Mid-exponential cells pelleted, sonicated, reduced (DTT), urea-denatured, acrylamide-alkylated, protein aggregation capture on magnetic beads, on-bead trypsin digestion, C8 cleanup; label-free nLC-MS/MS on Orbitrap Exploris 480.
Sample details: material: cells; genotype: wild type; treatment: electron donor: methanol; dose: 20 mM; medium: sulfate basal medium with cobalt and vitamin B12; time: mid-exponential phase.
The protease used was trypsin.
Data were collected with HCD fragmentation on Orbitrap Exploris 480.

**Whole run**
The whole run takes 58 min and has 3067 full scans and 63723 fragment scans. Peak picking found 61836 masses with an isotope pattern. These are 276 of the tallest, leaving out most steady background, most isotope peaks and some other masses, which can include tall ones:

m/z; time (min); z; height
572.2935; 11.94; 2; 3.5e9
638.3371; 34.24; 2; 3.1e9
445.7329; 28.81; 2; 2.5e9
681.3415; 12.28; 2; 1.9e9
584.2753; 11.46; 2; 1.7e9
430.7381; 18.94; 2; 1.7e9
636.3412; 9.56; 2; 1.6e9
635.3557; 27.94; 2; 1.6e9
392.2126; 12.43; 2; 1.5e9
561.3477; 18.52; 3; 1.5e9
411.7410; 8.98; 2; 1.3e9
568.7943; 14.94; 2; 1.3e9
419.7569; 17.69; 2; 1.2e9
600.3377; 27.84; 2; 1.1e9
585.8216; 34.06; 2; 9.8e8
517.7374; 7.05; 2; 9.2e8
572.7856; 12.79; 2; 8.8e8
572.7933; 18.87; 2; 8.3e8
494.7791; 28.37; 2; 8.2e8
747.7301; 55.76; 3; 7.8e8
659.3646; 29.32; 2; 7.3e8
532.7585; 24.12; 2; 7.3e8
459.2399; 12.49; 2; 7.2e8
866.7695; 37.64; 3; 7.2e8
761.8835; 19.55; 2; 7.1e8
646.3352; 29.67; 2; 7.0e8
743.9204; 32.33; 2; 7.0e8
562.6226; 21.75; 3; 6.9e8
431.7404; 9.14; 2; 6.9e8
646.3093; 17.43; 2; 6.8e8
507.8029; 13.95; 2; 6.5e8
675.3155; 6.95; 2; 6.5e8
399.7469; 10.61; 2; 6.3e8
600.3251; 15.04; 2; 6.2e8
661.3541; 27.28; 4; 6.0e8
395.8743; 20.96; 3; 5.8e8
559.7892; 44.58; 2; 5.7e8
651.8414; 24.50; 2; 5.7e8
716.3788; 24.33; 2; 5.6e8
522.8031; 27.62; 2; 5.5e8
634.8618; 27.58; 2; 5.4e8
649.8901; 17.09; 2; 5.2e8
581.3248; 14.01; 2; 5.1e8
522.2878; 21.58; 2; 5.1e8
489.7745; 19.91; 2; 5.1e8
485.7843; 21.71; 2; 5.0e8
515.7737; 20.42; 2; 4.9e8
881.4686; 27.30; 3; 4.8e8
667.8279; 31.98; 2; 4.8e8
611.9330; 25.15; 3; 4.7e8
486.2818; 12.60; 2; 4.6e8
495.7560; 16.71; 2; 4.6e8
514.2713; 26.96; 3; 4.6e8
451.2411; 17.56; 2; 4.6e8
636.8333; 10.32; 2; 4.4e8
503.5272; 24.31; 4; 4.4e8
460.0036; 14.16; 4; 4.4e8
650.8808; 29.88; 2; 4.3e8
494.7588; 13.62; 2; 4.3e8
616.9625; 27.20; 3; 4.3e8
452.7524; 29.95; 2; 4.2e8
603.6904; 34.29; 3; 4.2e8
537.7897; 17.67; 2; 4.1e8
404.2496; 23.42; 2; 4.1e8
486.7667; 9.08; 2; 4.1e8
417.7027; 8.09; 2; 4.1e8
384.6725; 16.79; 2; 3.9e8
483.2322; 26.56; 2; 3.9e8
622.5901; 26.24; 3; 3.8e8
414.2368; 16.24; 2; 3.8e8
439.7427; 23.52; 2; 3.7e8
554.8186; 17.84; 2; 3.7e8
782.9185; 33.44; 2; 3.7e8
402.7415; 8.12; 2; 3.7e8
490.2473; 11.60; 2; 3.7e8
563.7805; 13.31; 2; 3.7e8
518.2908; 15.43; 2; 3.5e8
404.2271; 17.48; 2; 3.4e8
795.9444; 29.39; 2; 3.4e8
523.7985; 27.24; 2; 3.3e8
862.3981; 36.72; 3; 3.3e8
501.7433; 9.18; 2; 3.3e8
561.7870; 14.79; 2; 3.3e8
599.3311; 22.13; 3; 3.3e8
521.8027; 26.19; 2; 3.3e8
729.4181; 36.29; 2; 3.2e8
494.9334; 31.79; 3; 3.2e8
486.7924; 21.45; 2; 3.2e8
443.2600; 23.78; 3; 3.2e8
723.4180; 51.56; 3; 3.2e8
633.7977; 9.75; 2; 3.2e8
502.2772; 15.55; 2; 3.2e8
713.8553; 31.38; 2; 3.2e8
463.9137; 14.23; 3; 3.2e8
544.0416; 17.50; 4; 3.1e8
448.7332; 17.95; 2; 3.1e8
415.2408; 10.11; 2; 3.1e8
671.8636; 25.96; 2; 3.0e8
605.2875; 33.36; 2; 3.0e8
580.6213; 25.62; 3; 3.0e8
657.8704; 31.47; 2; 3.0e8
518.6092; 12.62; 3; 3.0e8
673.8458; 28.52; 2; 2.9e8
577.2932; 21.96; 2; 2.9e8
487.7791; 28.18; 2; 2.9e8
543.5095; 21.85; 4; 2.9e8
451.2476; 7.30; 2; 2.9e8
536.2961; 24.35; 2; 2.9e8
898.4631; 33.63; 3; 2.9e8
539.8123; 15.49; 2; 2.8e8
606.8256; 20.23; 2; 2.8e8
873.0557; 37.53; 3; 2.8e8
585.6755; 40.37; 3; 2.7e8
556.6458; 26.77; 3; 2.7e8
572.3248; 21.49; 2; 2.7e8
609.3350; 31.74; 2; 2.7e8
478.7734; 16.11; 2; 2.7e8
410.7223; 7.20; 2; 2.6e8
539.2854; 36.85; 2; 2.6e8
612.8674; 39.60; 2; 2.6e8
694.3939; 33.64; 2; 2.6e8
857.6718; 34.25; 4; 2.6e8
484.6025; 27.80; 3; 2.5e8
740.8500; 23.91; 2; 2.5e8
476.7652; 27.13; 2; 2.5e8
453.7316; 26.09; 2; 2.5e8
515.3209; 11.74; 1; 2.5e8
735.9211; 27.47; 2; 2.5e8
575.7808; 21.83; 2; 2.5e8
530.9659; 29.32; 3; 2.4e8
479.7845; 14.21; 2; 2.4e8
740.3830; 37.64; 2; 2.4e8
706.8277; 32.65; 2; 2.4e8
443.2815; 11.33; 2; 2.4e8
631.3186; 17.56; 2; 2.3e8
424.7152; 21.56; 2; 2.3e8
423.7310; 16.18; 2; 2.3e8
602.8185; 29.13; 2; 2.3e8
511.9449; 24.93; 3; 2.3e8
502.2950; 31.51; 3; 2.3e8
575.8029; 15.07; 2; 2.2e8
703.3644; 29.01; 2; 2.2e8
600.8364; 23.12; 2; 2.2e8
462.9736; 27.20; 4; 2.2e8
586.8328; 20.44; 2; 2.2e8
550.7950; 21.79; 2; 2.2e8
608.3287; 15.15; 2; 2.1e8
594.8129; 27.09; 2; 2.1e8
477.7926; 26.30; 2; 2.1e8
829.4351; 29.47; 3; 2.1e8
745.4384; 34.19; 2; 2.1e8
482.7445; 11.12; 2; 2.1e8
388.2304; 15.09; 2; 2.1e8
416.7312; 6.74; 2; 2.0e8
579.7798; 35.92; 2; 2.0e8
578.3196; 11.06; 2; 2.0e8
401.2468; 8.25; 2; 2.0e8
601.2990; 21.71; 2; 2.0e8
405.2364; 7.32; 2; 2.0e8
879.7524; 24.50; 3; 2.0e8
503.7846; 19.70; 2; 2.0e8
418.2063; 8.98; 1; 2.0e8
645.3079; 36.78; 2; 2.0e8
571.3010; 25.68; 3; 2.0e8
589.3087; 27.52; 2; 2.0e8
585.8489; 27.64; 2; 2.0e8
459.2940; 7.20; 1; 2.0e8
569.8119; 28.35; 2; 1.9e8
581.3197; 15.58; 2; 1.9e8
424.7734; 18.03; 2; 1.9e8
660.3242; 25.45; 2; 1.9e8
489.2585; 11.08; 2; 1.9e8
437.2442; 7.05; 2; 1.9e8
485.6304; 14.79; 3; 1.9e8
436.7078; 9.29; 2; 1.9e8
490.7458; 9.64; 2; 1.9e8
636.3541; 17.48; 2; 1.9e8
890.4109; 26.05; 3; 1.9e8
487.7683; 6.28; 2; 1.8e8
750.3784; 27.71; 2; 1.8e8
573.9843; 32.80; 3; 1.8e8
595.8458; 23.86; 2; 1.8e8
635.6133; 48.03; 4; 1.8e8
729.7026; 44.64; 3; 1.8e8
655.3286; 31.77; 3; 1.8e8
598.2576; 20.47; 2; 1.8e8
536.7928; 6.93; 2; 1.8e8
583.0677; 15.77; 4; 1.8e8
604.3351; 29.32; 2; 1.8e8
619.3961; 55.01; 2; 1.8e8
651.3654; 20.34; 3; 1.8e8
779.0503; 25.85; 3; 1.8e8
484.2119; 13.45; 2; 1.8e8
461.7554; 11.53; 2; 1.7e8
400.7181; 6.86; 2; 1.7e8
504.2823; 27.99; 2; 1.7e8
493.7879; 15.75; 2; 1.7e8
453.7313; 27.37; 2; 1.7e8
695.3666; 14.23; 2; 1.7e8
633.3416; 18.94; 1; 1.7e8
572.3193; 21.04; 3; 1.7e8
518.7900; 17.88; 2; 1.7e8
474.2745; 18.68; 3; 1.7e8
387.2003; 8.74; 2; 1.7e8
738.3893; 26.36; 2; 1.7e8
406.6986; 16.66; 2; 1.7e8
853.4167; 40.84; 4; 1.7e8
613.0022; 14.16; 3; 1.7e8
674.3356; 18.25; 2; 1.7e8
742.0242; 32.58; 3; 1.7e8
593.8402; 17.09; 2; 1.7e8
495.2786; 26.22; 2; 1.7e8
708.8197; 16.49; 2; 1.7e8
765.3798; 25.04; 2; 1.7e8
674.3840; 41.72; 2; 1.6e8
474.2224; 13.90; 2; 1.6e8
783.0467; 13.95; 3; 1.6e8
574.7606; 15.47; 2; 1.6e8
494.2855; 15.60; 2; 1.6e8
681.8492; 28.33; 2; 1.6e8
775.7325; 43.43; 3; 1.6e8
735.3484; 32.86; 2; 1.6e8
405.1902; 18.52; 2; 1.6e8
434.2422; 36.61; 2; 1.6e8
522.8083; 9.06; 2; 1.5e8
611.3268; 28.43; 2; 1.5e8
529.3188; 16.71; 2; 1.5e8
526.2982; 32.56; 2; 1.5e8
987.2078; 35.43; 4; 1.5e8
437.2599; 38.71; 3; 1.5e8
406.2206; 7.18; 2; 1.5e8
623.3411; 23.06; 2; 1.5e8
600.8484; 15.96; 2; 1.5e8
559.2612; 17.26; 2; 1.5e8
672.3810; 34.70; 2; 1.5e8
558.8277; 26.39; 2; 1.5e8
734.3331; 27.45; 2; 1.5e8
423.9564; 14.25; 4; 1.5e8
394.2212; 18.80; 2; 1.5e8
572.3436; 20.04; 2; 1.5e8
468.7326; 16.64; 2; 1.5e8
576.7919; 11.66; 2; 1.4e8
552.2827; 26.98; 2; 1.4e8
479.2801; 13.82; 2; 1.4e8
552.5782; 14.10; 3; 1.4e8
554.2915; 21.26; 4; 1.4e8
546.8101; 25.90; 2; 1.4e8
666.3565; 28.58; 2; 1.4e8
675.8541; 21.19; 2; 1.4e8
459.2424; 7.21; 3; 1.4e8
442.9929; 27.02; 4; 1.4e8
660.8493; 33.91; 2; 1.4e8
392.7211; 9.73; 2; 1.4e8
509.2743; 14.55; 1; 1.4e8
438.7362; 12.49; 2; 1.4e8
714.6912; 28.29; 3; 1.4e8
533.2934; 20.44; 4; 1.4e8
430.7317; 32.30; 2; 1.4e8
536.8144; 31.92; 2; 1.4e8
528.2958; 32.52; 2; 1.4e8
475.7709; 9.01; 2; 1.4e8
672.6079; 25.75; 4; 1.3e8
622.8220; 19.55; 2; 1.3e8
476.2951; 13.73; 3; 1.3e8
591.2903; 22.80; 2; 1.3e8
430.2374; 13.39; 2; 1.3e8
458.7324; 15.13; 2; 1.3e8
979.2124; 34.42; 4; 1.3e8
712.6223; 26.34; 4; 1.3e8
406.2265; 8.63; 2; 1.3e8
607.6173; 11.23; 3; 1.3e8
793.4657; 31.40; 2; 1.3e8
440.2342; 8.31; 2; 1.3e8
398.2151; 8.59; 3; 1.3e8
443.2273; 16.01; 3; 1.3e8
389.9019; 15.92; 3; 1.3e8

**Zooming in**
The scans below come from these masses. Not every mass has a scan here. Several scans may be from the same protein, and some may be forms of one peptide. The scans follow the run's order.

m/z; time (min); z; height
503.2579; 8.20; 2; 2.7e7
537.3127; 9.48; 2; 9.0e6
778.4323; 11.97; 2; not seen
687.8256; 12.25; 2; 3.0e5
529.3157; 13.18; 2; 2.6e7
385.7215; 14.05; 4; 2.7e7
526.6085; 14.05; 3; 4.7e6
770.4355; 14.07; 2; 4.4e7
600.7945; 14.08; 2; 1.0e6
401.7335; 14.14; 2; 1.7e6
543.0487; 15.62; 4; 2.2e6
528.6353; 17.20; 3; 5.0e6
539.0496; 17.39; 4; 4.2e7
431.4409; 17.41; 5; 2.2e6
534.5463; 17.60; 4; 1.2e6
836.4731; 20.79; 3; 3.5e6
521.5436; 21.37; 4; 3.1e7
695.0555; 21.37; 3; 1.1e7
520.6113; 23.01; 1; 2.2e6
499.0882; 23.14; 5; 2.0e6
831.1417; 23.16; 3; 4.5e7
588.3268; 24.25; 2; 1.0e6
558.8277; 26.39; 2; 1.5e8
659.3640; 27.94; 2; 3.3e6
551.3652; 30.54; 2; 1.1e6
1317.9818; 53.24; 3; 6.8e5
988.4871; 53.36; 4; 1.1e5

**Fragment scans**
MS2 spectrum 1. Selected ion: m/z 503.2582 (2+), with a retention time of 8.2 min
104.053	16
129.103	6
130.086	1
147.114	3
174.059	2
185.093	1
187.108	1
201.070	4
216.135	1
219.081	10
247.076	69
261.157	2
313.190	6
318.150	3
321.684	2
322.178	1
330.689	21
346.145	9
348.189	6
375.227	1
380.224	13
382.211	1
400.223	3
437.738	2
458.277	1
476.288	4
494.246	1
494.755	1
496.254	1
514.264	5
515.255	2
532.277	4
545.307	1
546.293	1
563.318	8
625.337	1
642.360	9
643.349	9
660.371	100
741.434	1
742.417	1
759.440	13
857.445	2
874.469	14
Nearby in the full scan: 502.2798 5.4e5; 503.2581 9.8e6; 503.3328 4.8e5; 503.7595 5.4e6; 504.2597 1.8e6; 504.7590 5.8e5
Marked peaks: 104.053 is imm(M), 129.103 is y1-H2O+, 130.086 is y1-NH3+, 147.114 is y1+, 185.093 is PS internal, 216.135 is SK internal, 219.081 is a2+, 247.076 is b2+, 261.157 is y2+, 313.190 is PSK internal, 318.150 is a3+, 321.684 is y6-H2O++, 322.178 is y6-NH3++, 330.689 is y6++, 346.145 is b3+, 348.189 is y3+, 380.224 is y7++, 400.223 is PSKS internal, 437.738 is y8++, 458.277 is y4-H2O+, 476.288 is y4+, 514.264 is PSKSN internal, 545.307 is y5-H2O+, 546.293 is y5-NH3+, 563.318 is y5+, 642.360 is y6-H2O+, 643.349 is y6-NH3+, 660.371 is y6+, 741.434 is y7-H2O+, 742.417 is y7-NH3+, 759.440 is y7+, 857.445 is y8-NH3+, 874.469 is y8+
Top candidate: MDVPSKSNK
Probability correct: 99%
Source protein: Uncharacterized protein (C3Y92_01320, A0A4P6HXH2, Solidesulfovibrio carbinolicus)

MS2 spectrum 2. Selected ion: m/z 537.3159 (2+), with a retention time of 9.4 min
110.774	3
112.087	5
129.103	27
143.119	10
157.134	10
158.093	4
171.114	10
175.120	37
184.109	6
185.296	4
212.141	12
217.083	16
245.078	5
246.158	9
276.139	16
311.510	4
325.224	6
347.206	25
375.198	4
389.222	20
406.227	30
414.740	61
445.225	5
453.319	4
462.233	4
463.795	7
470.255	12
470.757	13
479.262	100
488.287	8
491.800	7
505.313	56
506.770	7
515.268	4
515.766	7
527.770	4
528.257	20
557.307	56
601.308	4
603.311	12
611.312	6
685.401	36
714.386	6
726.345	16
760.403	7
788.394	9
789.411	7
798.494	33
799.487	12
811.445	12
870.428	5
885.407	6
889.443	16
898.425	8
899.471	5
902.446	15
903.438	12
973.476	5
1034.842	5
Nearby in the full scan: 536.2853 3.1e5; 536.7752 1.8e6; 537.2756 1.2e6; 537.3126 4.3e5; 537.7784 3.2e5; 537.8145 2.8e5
Marked peaks: 112.087 is imm(R-NH3), 158.093 is y1-NH3+, 175.120 is y1+, 212.141 is b2-CH4SO+, 276.139 is b2+, 325.224 is b3-CH4SO+, 389.222 is b3+, 453.319 is b4-CH4SO+, 463.795 is y8++, 505.313 is prec-CH4SO++, 557.307 is y5+, 685.401 is y6+, 798.494 is y7+
Top candidate: M(ox)KLKPLGDR
Probability correct: 99%
Source protein: Co-chaperonin GroES (groES, A0A4P6HPJ2, Solidesulfovibrio carbinolicus)

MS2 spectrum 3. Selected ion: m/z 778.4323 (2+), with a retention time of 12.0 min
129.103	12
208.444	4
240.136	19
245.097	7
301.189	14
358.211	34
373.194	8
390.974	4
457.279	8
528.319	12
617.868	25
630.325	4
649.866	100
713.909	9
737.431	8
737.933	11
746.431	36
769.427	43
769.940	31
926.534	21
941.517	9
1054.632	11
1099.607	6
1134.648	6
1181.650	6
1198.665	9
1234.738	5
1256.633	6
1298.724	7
Marked peaks: 129.103 is y1-H2O+, 240.136 is b2-H2O+, 245.097 is PM(ox) internal, 301.189 is y3+, 358.211 is y4+, 373.194 is KPM(ox) internal, 457.279 is y5+, 528.319 is y6+, 617.868 is y13-CH4SO++, 630.325 is b5+, 649.866 is y13++, 713.909 is y14++, 746.431 is prec-CH4SO++, 769.427 is prec-H2O++, 926.534 is y10+, 1054.632 is y11+, 1099.607 is b10+, 1181.650 is b11-NH3+, 1198.665 is b11+, 1298.724 is y13+
Top candidate: EKPM(ox)KGEVIAVGPGK
Probability correct: 99%
Source protein: Co-chaperonin GroES (groES, A0A4P6HPJ2, Solidesulfovibrio carbinolicus)

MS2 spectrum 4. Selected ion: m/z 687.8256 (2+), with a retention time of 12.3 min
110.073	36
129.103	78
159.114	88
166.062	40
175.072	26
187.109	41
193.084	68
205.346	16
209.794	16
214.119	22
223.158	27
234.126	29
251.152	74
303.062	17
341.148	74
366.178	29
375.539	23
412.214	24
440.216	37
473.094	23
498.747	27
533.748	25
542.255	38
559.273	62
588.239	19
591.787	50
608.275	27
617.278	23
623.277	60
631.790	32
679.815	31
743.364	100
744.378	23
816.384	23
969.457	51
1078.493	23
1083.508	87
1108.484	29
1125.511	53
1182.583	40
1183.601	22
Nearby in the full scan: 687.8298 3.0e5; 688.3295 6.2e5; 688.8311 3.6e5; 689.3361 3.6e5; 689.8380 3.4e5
Marked peaks: 159.114 is a2+, 175.072 is y2-H2O+, 187.109 is b2+, 193.084 is y2+, 214.119 is NV internal, 341.148 is PEN internal, 440.216 is PENV internal, 533.748 is b10-NH3++, 542.255 is b10++, 559.273 is b5+, 591.787 is b11++, 743.364 is b7+, 816.384 is y8+, 969.457 is b9+, 1083.508 is b10+, 1182.583 is b11+
Top candidate: SVKEDPSPENVSS
Probability correct: 99%
Source protein: Uncharacterized protein (C3Y92_01320, A0A4P6HXH2, Solidesulfovibrio carbinolicus)

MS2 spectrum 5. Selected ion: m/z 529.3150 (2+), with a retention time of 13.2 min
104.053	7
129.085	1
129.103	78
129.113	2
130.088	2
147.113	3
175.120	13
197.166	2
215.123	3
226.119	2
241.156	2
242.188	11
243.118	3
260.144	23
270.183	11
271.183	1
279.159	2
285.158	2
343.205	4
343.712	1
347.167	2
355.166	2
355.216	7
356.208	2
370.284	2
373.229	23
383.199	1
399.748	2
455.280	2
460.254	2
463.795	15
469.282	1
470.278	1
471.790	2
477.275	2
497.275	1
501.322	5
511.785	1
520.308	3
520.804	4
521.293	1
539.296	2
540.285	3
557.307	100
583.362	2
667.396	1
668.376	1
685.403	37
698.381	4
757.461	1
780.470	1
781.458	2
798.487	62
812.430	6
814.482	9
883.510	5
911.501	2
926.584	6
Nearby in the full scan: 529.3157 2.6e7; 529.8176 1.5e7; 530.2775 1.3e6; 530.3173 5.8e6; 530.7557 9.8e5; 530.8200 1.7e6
Relative to scan 2, this peptide measures about 16.00 Da lighter. The peaks in common include scan 2's y1+, y5+, y6+, y7+ and y8++. Shifted by that mass: scan 2's b2+ to 260.144, b3+ to 373.229.
Marked peaks: 104.053 is imm(M), 129.113 is imm(R), 175.120 is y1+, 242.188 is KL internal, 243.118 is b2-NH3+, 260.144 is b2+, 279.159 is y5++, 343.205 is y6++, 347.167 is y3+, 355.216 is b3-H2O+, 370.284 is KLK internal, 373.229 is b3+, 399.748 is y7++, 455.280 is y8-NH3++, 460.254 is y4+, 463.795 is y8++, 501.322 is b4+, 520.308 is prec-H2O++, 520.804 is prec-NH3++, 539.296 is y5-H2O+, 540.285 is y5-NH3+, 557.307 is y5+, 667.396 is y6-H2O+, 668.376 is y6-NH3+, 685.403 is y6+, 780.470 is y7-H2O+, 781.458 is y7-NH3+, 798.487 is y7+, 883.510 is b8+, 926.584 is y8+
Top candidate: MKLKPLGDR
Probability correct: 99%
Source protein: Co-chaperonin GroES (groES, A0A4P6HPJ2, Solidesulfovibrio carbinolicus)

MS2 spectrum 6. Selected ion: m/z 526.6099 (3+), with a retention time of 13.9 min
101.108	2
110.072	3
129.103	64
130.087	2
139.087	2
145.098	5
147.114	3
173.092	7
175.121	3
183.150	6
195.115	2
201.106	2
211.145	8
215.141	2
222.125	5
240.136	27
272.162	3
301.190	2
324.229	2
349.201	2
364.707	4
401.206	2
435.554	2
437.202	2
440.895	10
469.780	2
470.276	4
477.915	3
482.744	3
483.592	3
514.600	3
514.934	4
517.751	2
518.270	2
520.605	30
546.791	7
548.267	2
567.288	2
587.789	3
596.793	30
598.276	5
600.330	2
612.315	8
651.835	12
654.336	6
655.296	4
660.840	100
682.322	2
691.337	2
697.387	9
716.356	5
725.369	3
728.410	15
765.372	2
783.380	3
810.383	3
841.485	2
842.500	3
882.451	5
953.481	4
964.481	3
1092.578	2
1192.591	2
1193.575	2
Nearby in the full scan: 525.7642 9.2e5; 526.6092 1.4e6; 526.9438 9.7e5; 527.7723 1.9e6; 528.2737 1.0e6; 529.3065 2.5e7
Marked peaks: 101.108 is imm(K), 129.103 is y1-H2O+, 130.087 is y1-NH3+, 147.114 is y1+, 240.136 is b2-H2O+, 301.190 is y3+, 440.895 is y13+++, 482.744 is y10++, 483.592 is y14+++, 520.605 is prec-H2O+++, 546.791 is y11++, 612.315 is y12++, 651.835 is y13-H2O++, 654.336 is b6-NH3+, 660.840 is y13++, 716.356 is b14++, 964.481 is y10+, 1092.578 is y11+
Top candidate: EKPMKGEVIAVGPGK, carrying a calcium ion in place of two protons (+37.947 Da) at an undetermined site
Probability correct: 40%
Alternatives: something else (60%)
Source protein: Co-chaperonin GroES (groES, A0A4P6HPJ2, Solidesulfovibrio carbinolicus), if the peptide is right

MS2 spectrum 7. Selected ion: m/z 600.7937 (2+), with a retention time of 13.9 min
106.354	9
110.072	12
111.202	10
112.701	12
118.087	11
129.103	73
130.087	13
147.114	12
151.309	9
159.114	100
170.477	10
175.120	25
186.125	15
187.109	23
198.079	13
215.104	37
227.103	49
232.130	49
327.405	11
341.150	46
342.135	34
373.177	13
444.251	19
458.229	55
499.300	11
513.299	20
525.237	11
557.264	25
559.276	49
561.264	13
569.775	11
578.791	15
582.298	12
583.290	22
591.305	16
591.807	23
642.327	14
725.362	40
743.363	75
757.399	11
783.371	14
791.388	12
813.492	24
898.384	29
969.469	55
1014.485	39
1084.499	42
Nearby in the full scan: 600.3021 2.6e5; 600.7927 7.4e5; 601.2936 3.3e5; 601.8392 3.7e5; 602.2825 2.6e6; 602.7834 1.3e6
Relative to scan 4, the neutral mass is about 174.06 Da lighter. Recurring here: that scan's b2+, b5+, b7+ and b9+.
Marked peaks: 118.087 is y1+, 159.114 is a2+, 187.109 is b2+, 215.104 is y2-NH3+, 227.103 is PE internal, 232.130 is y2+, 341.150 is PEN internal, 342.135 is EDP internal, 373.177 is KED internal, 444.251 is b4+, 458.229 is y4+, 525.237 is PSPEN internal, 559.276 is b5+, 725.362 is b7-H2O+, 743.363 is b7+, 969.469 is b9+, 1014.485 is y9+
Top candidate: SVKEDPSPENV
Probability correct: 99%
Source protein: Uncharacterized protein (C3Y92_01320, A0A4P6HXH2, Solidesulfovibrio carbinolicus)

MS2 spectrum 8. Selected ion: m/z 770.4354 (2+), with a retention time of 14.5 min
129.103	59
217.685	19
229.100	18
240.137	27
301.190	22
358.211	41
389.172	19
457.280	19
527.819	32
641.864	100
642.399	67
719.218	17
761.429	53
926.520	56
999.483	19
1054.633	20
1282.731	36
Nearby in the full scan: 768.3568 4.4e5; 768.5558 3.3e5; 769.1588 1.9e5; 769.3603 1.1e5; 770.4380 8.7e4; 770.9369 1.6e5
Compared with scan 3, this peptide measures about 15.99 Da lighter. The peaks in common include scan 3's y3+, y4+, y5+ and y11+. Moved by the same mass, divided by the ion's charge: scan 3's y13+ to 1282.731, y13++ to 641.864.
Marked peaks: 129.103 is y1-H2O+, 229.100 is PM internal, 240.137 is b2-H2O+, 301.190 is y3+, 358.211 is y4+, 457.280 is y5+, 527.819 is y11++, 641.864 is y13++, 761.429 is prec-H2O++, 1054.633 is y11+, 1282.731 is y13+
Top candidate: EKPMKGEVIAVGPGK
Probability correct: 90%
Source protein: Co-chaperonin GroES (groES, A0A4P6HPJ2, Solidesulfovibrio carbinolicus)

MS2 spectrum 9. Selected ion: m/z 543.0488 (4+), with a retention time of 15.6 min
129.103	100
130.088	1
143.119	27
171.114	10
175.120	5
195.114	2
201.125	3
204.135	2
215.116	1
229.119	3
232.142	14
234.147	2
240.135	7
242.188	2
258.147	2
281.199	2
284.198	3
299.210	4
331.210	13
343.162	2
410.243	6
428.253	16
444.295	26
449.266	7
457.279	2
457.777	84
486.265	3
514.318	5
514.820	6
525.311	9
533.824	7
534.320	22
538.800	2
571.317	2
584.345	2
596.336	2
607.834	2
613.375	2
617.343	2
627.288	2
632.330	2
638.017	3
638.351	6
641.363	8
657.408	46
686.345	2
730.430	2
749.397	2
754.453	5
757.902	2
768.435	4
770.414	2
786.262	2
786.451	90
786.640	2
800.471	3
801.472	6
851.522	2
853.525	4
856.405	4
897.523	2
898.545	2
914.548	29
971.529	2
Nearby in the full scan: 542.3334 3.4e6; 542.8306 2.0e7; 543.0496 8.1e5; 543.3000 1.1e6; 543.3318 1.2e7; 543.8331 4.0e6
Marked peaks: 129.103 is y1-H2O+, 130.088 is y1-NH3+, 204.135 is y2+, 240.135 is b2-H2O+, 258.147 is b2+, 486.265 is y10++, 571.317 is y12++, 632.330 is y6+, 638.017 is y19+++, 971.529 is y10+
Top candidate: EKPM(ox)KGEVIAVGPGKLAEDGK
Probability correct: 90%
Source protein: Co-chaperonin GroES (groES, A0A4P6HPJ2, Solidesulfovibrio carbinolicus)
Likely interfering peptide: GLKENVIVGR, 2+, precursor 542.83. Ions: 171.114 is b2+, 175.120 is y1+, 232.142 is y2+, 299.210 is b3+, 331.210 is y3+, 428.253 is b4+, 444.295 is y4+, 641.363 is b6+, 657.408 is y6+, 754.453 is b7+, 786.451 is y7+, 853.525 is b8+, 914.548 is y8+

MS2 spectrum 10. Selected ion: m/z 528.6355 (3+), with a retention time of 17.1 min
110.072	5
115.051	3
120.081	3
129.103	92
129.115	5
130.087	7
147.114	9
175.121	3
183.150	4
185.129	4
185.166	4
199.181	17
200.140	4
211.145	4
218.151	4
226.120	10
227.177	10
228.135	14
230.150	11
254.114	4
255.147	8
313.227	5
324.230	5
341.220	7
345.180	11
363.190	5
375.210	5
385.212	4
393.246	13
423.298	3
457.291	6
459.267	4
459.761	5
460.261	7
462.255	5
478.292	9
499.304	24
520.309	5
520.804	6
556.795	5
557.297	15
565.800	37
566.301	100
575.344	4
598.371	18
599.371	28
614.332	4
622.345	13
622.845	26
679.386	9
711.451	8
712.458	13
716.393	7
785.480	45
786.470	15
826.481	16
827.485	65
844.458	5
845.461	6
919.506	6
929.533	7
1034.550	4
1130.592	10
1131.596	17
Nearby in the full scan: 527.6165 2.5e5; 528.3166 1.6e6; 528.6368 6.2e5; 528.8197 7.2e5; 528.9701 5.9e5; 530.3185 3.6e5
Marked peaks: 115.051 is b2+, 129.103 is y1-H2O+, 130.087 is y1-NH3+, 147.114 is y1+, 200.140 is a3+, 228.135 is b3+, 313.227 is a4+, 341.220 is b4+, 375.210 is y3+, 459.761 is y8++, 556.795 is y10-H2O++, 557.297 is y10-NH3++, 565.800 is y10++, 614.332 is y5-H2O+, 622.345 is y11++, 1130.592 is y10+
Top candidate: GGIIIPDSAKEKPMK
Probability correct: 90%
Source protein: Co-chaperonin GroES (groES, A0A4P6HPJ2, Solidesulfovibrio carbinolicus)
Likely interfering peptide: TKDIVGGLPR, 2+, precursor 528.32. Ions: 175.121 is y1+, 230.150 is b2+, 345.180 is b3+, 499.304 is y5+, 598.371 is y6+, 711.451 is y7+, 826.481 is y8+

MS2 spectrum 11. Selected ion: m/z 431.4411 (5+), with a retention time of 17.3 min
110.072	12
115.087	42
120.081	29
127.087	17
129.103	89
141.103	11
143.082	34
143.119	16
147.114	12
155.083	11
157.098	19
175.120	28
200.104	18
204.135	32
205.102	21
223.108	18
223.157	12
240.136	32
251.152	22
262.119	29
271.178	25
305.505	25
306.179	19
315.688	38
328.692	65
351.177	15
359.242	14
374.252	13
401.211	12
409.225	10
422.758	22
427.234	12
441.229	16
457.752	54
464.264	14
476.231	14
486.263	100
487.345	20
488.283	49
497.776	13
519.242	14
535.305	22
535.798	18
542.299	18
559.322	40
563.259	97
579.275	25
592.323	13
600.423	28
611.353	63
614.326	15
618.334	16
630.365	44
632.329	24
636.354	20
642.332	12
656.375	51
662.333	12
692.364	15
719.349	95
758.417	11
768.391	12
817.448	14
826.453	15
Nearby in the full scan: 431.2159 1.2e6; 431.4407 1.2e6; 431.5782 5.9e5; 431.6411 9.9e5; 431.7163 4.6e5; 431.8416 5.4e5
Against scan 9, this peptide measures about 16.00 Da lighter. The peaks in common include that scan's y2+, y6+ and y10++.
Marked peaks: 129.103 is y1-H2O+, 147.114 is y1+, 204.135 is y2+, 240.136 is b2-H2O+, 305.505 is y9+++, 409.225 is y8++, 441.229 is b8-H2O++, 457.752 is y9++, 486.263 is y10++, 497.776 is b9-H2O++, 519.242 is y5+, 535.798 is y11++, 542.299 is b10++, 632.329 is y6+, 642.332 is PMKGEV internal, 817.448 is y8+
Top candidate: EKPMKGEVIAVGPGKLAEDGK
Probability correct: 90%
Source protein: Co-chaperonin GroES (groES, A0A4P6HPJ2, Solidesulfovibrio carbinolicus)
Likely interfering peptide: GGHVLATPAEAIR, 3+, precursor 431.24. Ions: 175.120 is y1+, 351.177 is b4+, 359.242 is y3+, 464.264 is b5+, 488.283 is y4+, 559.322 is y5+, 636.354 is b7+, 656.375 is y6+

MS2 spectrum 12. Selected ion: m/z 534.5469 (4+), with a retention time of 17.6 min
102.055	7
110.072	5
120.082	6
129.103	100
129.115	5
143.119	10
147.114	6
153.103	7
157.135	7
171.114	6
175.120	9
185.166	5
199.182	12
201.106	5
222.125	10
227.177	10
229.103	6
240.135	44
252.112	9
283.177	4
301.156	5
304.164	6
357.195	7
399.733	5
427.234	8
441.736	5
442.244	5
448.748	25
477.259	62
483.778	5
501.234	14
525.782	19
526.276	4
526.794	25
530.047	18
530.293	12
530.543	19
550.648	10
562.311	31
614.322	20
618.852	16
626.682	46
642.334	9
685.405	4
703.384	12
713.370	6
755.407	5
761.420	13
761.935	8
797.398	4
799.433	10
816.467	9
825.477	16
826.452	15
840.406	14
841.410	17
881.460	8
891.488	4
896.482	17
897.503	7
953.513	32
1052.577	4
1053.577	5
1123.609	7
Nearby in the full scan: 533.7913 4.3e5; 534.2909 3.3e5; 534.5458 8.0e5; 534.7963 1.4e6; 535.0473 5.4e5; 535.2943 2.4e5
Relative to scan 11, this peptide measures about 18.01 Da lighter. Shared peaks include that scan's y1+. Shifted by that mass, divided by the ion's charge: scan 11's y5+ to 501.234, y6+ to 614.322, y8+ to 799.433, y9++ to 448.748, y10++ to 477.259.
Marked peaks: 102.055 is a1+, 129.103 is y1-H2O+, 143.119 is AV-CO internal, 147.114 is y1+, 171.114 is AV internal, 201.106 is PM-CO internal, 229.103 is PM internal, 240.135 is b2-H2O+, 283.177 is PGK internal, 301.156 is y3+, 357.195 is KPM internal, 448.748 is y9++, 477.259 is y10++, 501.234 is y5+, 526.794 is y11++, 530.047 is prec-H2O++++, 530.293 is prec-NH3++++, 530.543 is prec-NH3++++ isotope, 550.648 is y17+++, 562.311 is y12++, 614.322 is y6+, 618.852 is y13++, 626.682 is y19+++, 642.334 is PMKGEV internal, 761.420 is b15++, 799.433 is y8+, 816.467 is y17-H2O++, 825.477 is y17++, 881.460 is b8-H2O+, 896.482 is y9+, 953.513 is y10+, 1052.577 is y11+, 1053.577 is y11+ isotope, 1123.609 is y12+
Top candidate: EKPMKGEVIAVGPGKLAED(-h2o)GK
Probability correct: 80%
Alternatives: EKPMKGEVIAVGPGKLAE(-h2o)DGK (10%); something else (10%)
Source protein: Co-chaperonin GroES (groES, A0A4P6HPJ2, Solidesulfovibrio carbinolicus)

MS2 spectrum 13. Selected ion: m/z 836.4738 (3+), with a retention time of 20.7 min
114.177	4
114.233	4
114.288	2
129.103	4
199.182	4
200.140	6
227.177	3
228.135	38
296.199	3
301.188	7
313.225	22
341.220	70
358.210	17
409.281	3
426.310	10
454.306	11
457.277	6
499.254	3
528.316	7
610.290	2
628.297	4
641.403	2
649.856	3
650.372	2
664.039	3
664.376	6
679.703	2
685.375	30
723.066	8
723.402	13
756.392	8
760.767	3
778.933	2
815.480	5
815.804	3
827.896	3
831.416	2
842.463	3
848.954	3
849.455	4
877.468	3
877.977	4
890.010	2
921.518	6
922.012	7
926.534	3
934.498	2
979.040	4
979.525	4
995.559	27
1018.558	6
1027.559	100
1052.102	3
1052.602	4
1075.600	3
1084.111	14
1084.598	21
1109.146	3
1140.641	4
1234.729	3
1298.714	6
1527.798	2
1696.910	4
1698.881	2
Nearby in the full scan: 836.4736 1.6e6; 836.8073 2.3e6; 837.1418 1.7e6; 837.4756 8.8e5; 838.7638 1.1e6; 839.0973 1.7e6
Compared with scan 3, this peptide measures about 951.55 Da heavier. The peaks in common include that scan's y3+, y4+, y5+, y6+, y10+, y13+ and y13++.
Marked peaks: 129.103 is y1-H2O+, 199.182 is II-CO internal, 200.140 is a3+, 227.177 is II internal, 228.135 is b3+, 301.188 is y3+, 313.225 is a4+, 341.220 is b4+, 358.210 is y4+, 426.310 is a5+, 454.306 is b5+, 457.277 is y5+, 499.254 is PDSAK internal, 528.316 is y6+, 628.297 is PDSAKE internal, 641.403 is y7+, 649.856 is y13++, 760.767 is y22+++, 921.518 is y18++, 922.012 is y18++ isotope, 926.534 is y10+, 979.040 is y19++, 995.559 is y20-CH4SO++, 1018.558 is y20-H2O++, 1027.559 is y20++, 1052.102 is y21-CH4SO++, 1052.602 is y21-CH4SO++ isotope, 1075.600 is b21++, 1084.111 is y21++, 1140.641 is y22++, 1234.729 is y13-CH4SO+, 1298.714 is y13+
Top candidate: GGIIIPDSAKEKPM(ox)KGEVIAVGPGK
Probability correct: 99%
Source protein: Co-chaperonin GroES (groES, A0A4P6HPJ2, Solidesulfovibrio carbinolicus)

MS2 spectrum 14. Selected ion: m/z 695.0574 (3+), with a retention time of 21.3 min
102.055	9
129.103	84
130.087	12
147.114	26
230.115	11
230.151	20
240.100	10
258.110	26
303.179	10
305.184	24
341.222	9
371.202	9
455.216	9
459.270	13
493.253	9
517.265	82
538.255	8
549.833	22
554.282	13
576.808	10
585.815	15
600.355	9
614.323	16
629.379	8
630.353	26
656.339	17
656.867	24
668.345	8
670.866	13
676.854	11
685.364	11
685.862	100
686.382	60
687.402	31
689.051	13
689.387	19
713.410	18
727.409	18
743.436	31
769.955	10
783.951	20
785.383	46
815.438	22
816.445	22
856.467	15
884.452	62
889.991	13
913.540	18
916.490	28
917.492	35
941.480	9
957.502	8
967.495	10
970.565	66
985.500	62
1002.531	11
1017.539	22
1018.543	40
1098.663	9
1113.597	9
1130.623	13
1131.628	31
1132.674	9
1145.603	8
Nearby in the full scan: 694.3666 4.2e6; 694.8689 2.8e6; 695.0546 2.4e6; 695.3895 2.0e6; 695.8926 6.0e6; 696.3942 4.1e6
Marked peaks: 102.055 is imm(E), 129.103 is y1-H2O+, 130.087 is y1-NH3+, 147.114 is y1+, 230.115 is EQ-CO internal, 230.151 is TK internal, 240.100 is EQ-H2O internal, 258.110 is EQ internal, 305.184 is y3+, 341.222 is GGII internal, 493.253 is b8++, 517.265 is y5+, 549.833 is y11++, 576.808 is b10-H2O++, 585.815 is b10++, 600.355 is y12++, 614.323 is b11++, 630.353 is y6+, 656.339 is b5+, 670.866 is b12++, 689.051 is prec-H2O+++, 689.387 is prec-NH3+++, 727.409 is b13++, 743.436 is y7+, 783.951 is b14++, 785.383 is b6+, 884.452 is b7+, 889.991 is b16++, 913.540 is y9+, 957.502 is a8+, 967.495 is b8-H2O+, 970.565 is y10+, 985.500 is b8+, 1098.663 is y11+, 1113.597 is b9+
Top candidate: RLEQEEVTKGGIIIPDSAK
Probability correct: 99%
Source protein: Co-chaperonin GroES (groES, A0A4P6HPJ2, Solidesulfovibrio carbinolicus)

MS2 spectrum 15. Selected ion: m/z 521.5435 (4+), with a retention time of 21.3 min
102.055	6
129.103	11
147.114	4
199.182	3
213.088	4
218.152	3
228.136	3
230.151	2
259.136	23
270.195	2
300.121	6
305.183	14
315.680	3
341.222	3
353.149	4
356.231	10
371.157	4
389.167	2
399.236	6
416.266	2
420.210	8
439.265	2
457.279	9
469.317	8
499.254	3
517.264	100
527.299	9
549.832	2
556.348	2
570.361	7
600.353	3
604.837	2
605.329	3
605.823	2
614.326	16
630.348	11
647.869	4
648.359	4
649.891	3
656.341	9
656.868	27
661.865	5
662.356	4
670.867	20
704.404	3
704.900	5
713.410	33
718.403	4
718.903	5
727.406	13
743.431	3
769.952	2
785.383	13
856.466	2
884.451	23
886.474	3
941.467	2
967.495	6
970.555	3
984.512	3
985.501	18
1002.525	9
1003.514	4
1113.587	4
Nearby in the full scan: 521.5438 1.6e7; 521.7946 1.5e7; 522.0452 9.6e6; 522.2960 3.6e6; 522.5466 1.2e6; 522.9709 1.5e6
Same neutral mass as scan 14, at another charge and at about the same time. Shared peaks include that scan's y1+, y3+, y5+, y6+, y7+, y10+, y11++ and y12++.
Marked peaks: 102.055 is imm(E), 129.103 is y1-H2O+, 147.114 is y1+, 213.088 is PD internal, 218.152 is y2+, 228.136 is GGI internal, 230.151 is TK internal, 259.136 is y5++, 270.195 is b2+, 300.121 is PDS internal, 305.183 is y3+, 315.680 is y6++, 341.222 is GGII internal, 356.231 is KGGI internal, 371.157 is PDSA internal, 399.236 is b3+, 420.210 is y4+, 457.279 is y9++, 499.254 is y5-H2O+, 517.264 is y5+, 527.299 is b4+, 549.832 is y11++, 600.353 is y12++, 605.329 is y17+++, 614.326 is b11++, 630.348 is y6+, 649.891 is y13++, 656.341 is b5+, 661.865 is b12-H2O++, 662.356 is b12-NH3++, 670.867 is b12++, 718.403 is b13-H2O++, 718.903 is b13-NH3++, 727.406 is b13++, 743.431 is y7+, 785.383 is b6+, 884.451 is b7+, 967.495 is b8-H2O+, 970.555 is y10+, 985.501 is b8+, 1113.587 is b9+
Top candidate: RLEQEEVTKGGIIIPDSAK
Probability correct: 99%
Source protein: Co-chaperonin GroES (groES, A0A4P6HPJ2, Solidesulfovibrio carbinolicus)

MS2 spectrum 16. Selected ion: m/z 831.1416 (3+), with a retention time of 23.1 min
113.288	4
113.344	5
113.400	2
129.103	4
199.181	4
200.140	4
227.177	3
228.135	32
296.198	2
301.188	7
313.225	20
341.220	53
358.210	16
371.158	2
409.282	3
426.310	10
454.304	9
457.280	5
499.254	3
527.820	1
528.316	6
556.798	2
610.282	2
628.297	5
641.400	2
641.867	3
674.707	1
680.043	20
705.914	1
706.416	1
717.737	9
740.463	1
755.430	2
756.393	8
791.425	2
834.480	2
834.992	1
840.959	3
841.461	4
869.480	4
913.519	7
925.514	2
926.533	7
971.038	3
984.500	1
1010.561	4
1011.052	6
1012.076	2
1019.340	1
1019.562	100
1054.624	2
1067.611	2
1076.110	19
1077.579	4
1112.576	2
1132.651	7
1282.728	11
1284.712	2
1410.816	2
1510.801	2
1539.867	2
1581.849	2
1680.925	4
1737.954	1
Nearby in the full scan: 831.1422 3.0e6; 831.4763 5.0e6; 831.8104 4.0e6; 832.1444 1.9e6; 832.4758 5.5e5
Relative to scan 13, the neutral mass is about 16.00 Da lighter. Recurring here: that scan's b4+, b5+, y3+, y4+, y5+, y6+, y7+ and y10+. Shifted by that mass, divided by the ion's charge: that scan's b21++ to 1067.611, y13+ to 1282.728, y13++ to 641.867, y18++ to 913.519, y19++ to 971.038.
Marked peaks: 129.103 is y1-H2O+, 199.181 is II-CO internal, 200.140 is a3+, 227.177 is II internal, 228.135 is b3+, 301.188 is y3+, 313.225 is a4+, 341.220 is b4+, 358.210 is y4+, 371.158 is PDSA internal, 426.310 is a5+, 454.304 is b5+, 457.280 is y5+, 499.254 is PDSAK internal, 527.820 is y11++, 528.316 is y6+, 628.297 is PDSAKE internal, 641.400 is y7+, 641.867 is y13++, 705.914 is y14++, 706.416 is y14++ isotope, 740.463 is y8+, 755.430 is y22+++, 834.480 is y16++, 913.519 is y18++, 926.533 is y10+, 971.038 is y19++, 1010.561 is y20-H2O++, 1011.052 is y20-NH3++, 1019.562 is y20++, 1054.624 is y11+, 1067.611 is b21++, 1076.110 is y21++, 1132.651 is y22++, 1282.728 is y13+, 1410.816 is y14+, 1539.867 is y15+
Top candidate: GGIIIPDSAKEKPMKGEVIAVGPGK
Probability correct: 99%
Source protein: Co-chaperonin GroES (groES, A0A4P6HPJ2, Solidesulfovibrio carbinolicus)

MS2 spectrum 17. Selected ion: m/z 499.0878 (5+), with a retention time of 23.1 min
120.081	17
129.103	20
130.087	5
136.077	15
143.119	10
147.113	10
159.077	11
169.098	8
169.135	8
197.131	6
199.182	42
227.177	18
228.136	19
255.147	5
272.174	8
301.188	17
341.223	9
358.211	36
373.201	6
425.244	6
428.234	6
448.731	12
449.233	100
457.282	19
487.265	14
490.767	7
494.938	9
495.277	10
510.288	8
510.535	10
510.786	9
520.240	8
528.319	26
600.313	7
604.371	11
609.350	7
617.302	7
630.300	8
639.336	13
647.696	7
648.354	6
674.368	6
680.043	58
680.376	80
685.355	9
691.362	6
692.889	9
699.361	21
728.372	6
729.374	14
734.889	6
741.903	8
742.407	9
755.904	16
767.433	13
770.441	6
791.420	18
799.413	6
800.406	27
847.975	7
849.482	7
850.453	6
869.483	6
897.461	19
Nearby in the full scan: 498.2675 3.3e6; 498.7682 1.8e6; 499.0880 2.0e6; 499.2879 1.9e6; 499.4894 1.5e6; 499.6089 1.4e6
Same neutral mass as scan 16, at another charge and at about the same time. The peaks in common include that scan's b3+, b4+, y3+, y4+, y5+ and y6+.
Marked peaks: 129.103 is y1-H2O+, 130.087 is y1-NH3+, 147.113 is y1+, 228.136 is b3+, 301.188 is y3+, 341.223 is b4+, 358.211 is y4+, 457.282 is y5+, 528.319 is y6+, 609.350 is y18+++, 647.696 is y19+++, 680.043 is y20+++, 680.376 is y20+++ isotope, 770.441 is y15++
Top candidate: GGIIIPDSAKEKPMKGEVIAVGPGK
Probability correct: 90%
Source protein: Co-chaperonin GroES (groES, A0A4P6HPJ2, Solidesulfovibrio carbinolicus)

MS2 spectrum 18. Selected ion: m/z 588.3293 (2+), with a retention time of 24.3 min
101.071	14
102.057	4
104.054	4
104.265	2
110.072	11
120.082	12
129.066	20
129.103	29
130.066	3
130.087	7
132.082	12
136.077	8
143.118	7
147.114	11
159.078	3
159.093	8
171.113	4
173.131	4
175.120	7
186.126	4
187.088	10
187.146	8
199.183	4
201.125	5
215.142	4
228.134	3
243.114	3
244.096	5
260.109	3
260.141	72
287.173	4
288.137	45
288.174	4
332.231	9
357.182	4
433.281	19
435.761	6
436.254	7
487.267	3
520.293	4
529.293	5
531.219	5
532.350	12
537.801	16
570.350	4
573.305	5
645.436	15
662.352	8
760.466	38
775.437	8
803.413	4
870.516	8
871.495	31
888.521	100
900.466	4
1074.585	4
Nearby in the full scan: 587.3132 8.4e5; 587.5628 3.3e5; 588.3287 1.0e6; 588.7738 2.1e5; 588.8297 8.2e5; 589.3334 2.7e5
Marked peaks: 101.071 is imm(Q), 129.103 is y1-H2O+, 130.087 is y1-NH3+, 147.114 is y1+, 159.078 is TG internal, 159.093 is imm(W), 173.131 is VT-CO internal, 186.126 is GK internal, 201.125 is VT internal, 244.096 is QD internal, 260.141 is a2+, 287.173 is TGK internal, 288.137 is b2+, 332.231 is y3+, 357.182 is QDI internal, 433.281 is y4+, 435.761 is y8-H2O++, 436.254 is y8-NH3++, 529.293 is y9-NH3++, 531.219 is b4+, 532.350 is y5+, 537.801 is y9++, 645.436 is y6+, 760.466 is y7+, 870.516 is y8-H2O+, 871.495 is y8-NH3+, 888.521 is y8+, 1074.585 is y9+
Top candidate: TWQDIVTGKK
Probability correct: 99%
Source protein: a variant or close relative of Uncharacterized protein (C3Y92_01320, A0A4P6HXH2, Solidesulfovibrio carbinolicus)

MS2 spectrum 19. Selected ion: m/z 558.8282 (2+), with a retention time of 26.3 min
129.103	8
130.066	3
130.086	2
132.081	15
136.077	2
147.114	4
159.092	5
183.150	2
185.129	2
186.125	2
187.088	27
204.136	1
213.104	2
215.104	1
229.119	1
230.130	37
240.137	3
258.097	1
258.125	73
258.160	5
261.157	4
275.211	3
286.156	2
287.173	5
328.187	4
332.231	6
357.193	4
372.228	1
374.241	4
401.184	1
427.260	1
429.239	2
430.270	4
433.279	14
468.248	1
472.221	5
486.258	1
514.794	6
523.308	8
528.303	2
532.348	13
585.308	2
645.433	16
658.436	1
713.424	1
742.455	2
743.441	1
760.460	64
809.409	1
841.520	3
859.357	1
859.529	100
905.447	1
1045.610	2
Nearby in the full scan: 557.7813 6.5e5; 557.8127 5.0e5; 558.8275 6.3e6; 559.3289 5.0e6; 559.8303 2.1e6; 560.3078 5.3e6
Marked peaks: 129.103 is y1-H2O+, 130.086 is y1-NH3+, 147.114 is y1+, 159.092 is imm(W), 186.125 is GK internal, 215.104 is VD internal, 229.119 is DI internal, 230.130 is a2+, 258.125 is b2+, 258.160 is WV-CO internal, 275.211 is y2+, 286.156 is WV internal, 287.173 is TGK internal, 328.187 is VDI internal, 332.231 is y3+, 357.193 is b3+, 401.184 is WVD internal, 427.260 is VDIV internal, 429.239 is DIVT internal, 430.270 is y8++, 433.279 is y4+, 472.221 is b4+, 514.794 is y9-NH3++, 523.308 is y9++, 532.348 is y5+, 585.308 is b5+, 645.433 is y6+, 742.455 is y7-H2O+, 743.441 is y7-NH3+, 760.460 is y7+, 841.520 is y8-H2O+, 859.529 is y8+, 1045.610 is y9+
Top candidate: AWVDIVTGKK
Probability correct: 99%
Source protein: Uncharacterized protein (C3Y92_01320, A0A4P6HXH2, Solidesulfovibrio carbinolicus)

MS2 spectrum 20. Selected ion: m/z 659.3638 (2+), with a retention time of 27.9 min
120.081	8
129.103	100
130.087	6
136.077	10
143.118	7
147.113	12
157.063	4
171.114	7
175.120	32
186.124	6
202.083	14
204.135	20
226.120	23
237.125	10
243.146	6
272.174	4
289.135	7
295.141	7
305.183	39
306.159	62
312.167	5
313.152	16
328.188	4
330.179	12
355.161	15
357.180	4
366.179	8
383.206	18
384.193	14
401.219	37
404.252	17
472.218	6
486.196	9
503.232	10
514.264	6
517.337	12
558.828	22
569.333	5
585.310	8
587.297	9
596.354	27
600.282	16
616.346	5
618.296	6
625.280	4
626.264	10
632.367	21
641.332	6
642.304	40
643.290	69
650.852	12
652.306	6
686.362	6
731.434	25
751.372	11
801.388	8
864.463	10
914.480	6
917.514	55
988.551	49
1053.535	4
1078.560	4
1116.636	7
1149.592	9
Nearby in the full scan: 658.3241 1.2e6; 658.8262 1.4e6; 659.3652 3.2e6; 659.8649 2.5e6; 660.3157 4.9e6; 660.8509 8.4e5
Marked peaks: 129.103 is y1-H2O+, 130.087 is y1-NH3+, 147.113 is y1+, 186.124 is y2-H2O+, 202.083 is b2+, 204.135 is y2+, 243.146 is NK internal, 305.183 is y3+, 312.167 is b3-H2O+, 313.152 is b3-NH3+, 328.188 is VDI internal, 330.179 is b3+, 383.206 is b4-H2O+, 384.193 is b4-NH3+, 401.219 is b4+, 404.252 is y4+, 472.218 is AWVD internal, 514.264 is WVDI internal, 517.337 is y5+, 558.828 is y10++, 587.297 is b5+, 632.367 is y6+, 650.852 is prec-NH3++, 686.362 is b6+, 731.434 is y7+, 801.388 is b7+, 914.480 is b8+, 917.514 is y8+, 988.551 is y9+, 1116.636 is y10+
Top candidate: SNKAWVDIVTGK
Probability correct: 99%
Source protein: Uncharacterized protein (C3Y92_01320, A0A4P6HXH2, Solidesulfovibrio carbinolicus)

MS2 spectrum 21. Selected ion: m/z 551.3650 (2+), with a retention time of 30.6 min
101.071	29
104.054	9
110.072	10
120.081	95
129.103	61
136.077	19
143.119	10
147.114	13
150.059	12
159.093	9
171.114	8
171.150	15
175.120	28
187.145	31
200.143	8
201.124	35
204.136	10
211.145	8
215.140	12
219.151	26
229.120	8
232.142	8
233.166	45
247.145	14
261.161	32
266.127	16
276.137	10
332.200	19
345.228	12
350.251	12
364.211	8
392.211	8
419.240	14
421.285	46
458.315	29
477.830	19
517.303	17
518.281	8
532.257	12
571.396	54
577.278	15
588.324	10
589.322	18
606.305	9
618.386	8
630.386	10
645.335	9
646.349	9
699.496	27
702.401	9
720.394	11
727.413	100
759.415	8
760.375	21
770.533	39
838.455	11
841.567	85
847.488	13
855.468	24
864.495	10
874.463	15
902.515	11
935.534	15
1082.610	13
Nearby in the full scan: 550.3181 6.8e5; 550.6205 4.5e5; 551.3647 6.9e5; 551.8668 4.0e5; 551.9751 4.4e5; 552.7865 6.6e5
Marked peaks: 120.081 is imm(F), 143.119 is LG-CO internal, 171.114 is LG internal, 175.120 is y1+, 200.143 is AK internal, 232.142 is y2+, 233.166 is a2+, 261.161 is b2+, 332.200 is b3+, 345.228 is y3+, 350.251 is y6++, 421.285 is y8++, 458.315 is y4+, 477.830 is y9++, 571.396 is y5+, 699.496 is y6+, 770.533 is y7+, 841.567 is y8+
Top candidate: FLAAKILLGR
Probability correct: 99%
Source protein: Uncharacterized protein (C3Y92_01320, A0A4P6HXH2, Solidesulfovibrio carbinolicus)

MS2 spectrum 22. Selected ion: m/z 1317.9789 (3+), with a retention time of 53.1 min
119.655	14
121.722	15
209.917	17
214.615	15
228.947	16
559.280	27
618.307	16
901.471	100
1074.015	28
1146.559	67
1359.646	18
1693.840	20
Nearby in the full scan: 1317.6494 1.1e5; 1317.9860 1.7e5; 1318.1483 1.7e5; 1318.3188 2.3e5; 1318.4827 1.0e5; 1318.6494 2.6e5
Marked peaks: 559.280 is b5+, 618.307 is y5+, 901.471 is y8+, 1074.015 is b20++, 1146.559 is y10+, 1359.646 is y12+
Top candidate: SVKEDPSPENVSSSIDQIYAIFANNVNMPSVQDDLK picked at isotope +1
Probability correct: 50%
Alternatives: SVKEDPSPENVSSSIDQIYAIFAN(deam)NVNMPSVQDDLK (5%); something else (45%)
Source protein: Uncharacterized protein (C3Y92_01320, A0A4P6HXH2, Solidesulfovibrio carbinolicus), if the peptide is right

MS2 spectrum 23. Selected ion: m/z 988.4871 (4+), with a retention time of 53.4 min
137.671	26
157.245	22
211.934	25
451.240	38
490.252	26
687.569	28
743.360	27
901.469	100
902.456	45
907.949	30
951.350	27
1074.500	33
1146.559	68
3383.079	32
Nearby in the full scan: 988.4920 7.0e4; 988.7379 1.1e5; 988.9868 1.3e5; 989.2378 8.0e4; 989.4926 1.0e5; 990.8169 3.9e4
Marked peaks: 451.240 is y8++, 490.252 is y4+, 743.360 is b7+, 901.469 is y8+, 1146.559 is y10+
Top candidate: SVKEDPSPENVSSSIDQIYAIFANNVNMPSVQDDLK
Probability correct: 60%
Alternatives: something else (40%)
Source protein: Uncharacterized protein (C3Y92_01320, A0A4P6HXH2, Solidesulfovibrio carbinolicus), if the peptide is right

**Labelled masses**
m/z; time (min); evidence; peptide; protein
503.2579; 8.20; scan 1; MDVPSKSNK; Uncharacterized protein (A0A4P6HXH2)
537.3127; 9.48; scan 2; M(ox)KLKPLGDR; groES
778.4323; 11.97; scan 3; EKPM(ox)KGEVIAVGPGK; groES
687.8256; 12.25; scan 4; SVKEDPSPENVSS; Uncharacterized protein (A0A4P6HXH2)
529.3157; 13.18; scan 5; MKLKPLGDR; groES
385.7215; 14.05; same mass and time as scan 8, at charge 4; EKPMKGEVIAVGPGK; groES
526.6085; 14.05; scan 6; EKPMKGEVIAVGPGK + a calcium ion in place of two protons (+37.947 Da) (site open) (only a guess); groES, if the peptide is right
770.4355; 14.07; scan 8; EKPMKGEVIAVGPGK; groES
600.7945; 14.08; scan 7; SVKEDPSPENV; Uncharacterized protein (A0A4P6HXH2)
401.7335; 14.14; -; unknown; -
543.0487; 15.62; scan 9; EKPM(ox)KGEVIAVGPGKLAEDGK; groES
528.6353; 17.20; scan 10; GGIIIPDSAKEKPMK; groES
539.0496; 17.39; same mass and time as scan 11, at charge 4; EKPMKGEVIAVGPGKLAEDGK; groES
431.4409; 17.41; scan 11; EKPMKGEVIAVGPGKLAEDGK; groES
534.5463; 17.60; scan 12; EKPMKGEVIAVGPGKLAED(-h2o)GK (site uncertain); groES
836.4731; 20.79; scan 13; GGIIIPDSAKEKPM(ox)KGEVIAVGPGK; groES
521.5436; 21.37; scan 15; RLEQEEVTKGGIIIPDSAK; groES
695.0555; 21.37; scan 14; RLEQEEVTKGGIIIPDSAK; groES
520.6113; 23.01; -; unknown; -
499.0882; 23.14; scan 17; GGIIIPDSAKEKPMKGEVIAVGPGK; groES
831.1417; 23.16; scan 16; GGIIIPDSAKEKPMKGEVIAVGPGK; groES
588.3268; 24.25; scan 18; TWQDIVTGKK; a variant or close relative of Uncharacterized protein (A0A4P6HXH2)
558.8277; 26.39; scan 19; AWVDIVTGKK; Uncharacterized protein (A0A4P6HXH2)
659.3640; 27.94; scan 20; SNKAWVDIVTGK; Uncharacterized protein (A0A4P6HXH2)
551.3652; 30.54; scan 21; FLAAKILLGR; Uncharacterized protein (A0A4P6HXH2)
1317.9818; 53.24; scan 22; SVKEDPSPENVSSSIDQIYAIFANNVNMPSVQDDLK picked at isotope +1 (only a guess); Uncharacterized protein (A0A4P6HXH2), if the peptide is right
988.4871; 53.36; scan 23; SVKEDPSPENVSSSIDQIYAIFANNVNMPSVQDDLK (uncertain); Uncharacterized protein (A0A4P6HXH2), if the peptide is right

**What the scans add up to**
- Scans 1, 4, 7, 18, 19, 20 and 21: 7 peptides of Uncharacterized protein (C3Y92_01320, A0A4P6HXH2, Solidesulfovibrio carbinolicus) or of its close relatives. Scans 22 and 23 may belong here too.
- Scans 2, 3, 5, 8, 9, 10, 11, 12, 13, 14, 15, 16 and 17: 6 peptides of Co-chaperonin GroES (groES, A0A4P6HPJ2, Solidesulfovibrio carbinolicus). These scans cover residues 1-9 and 14-53 of its 96 residues. Scan 6 may belong here too.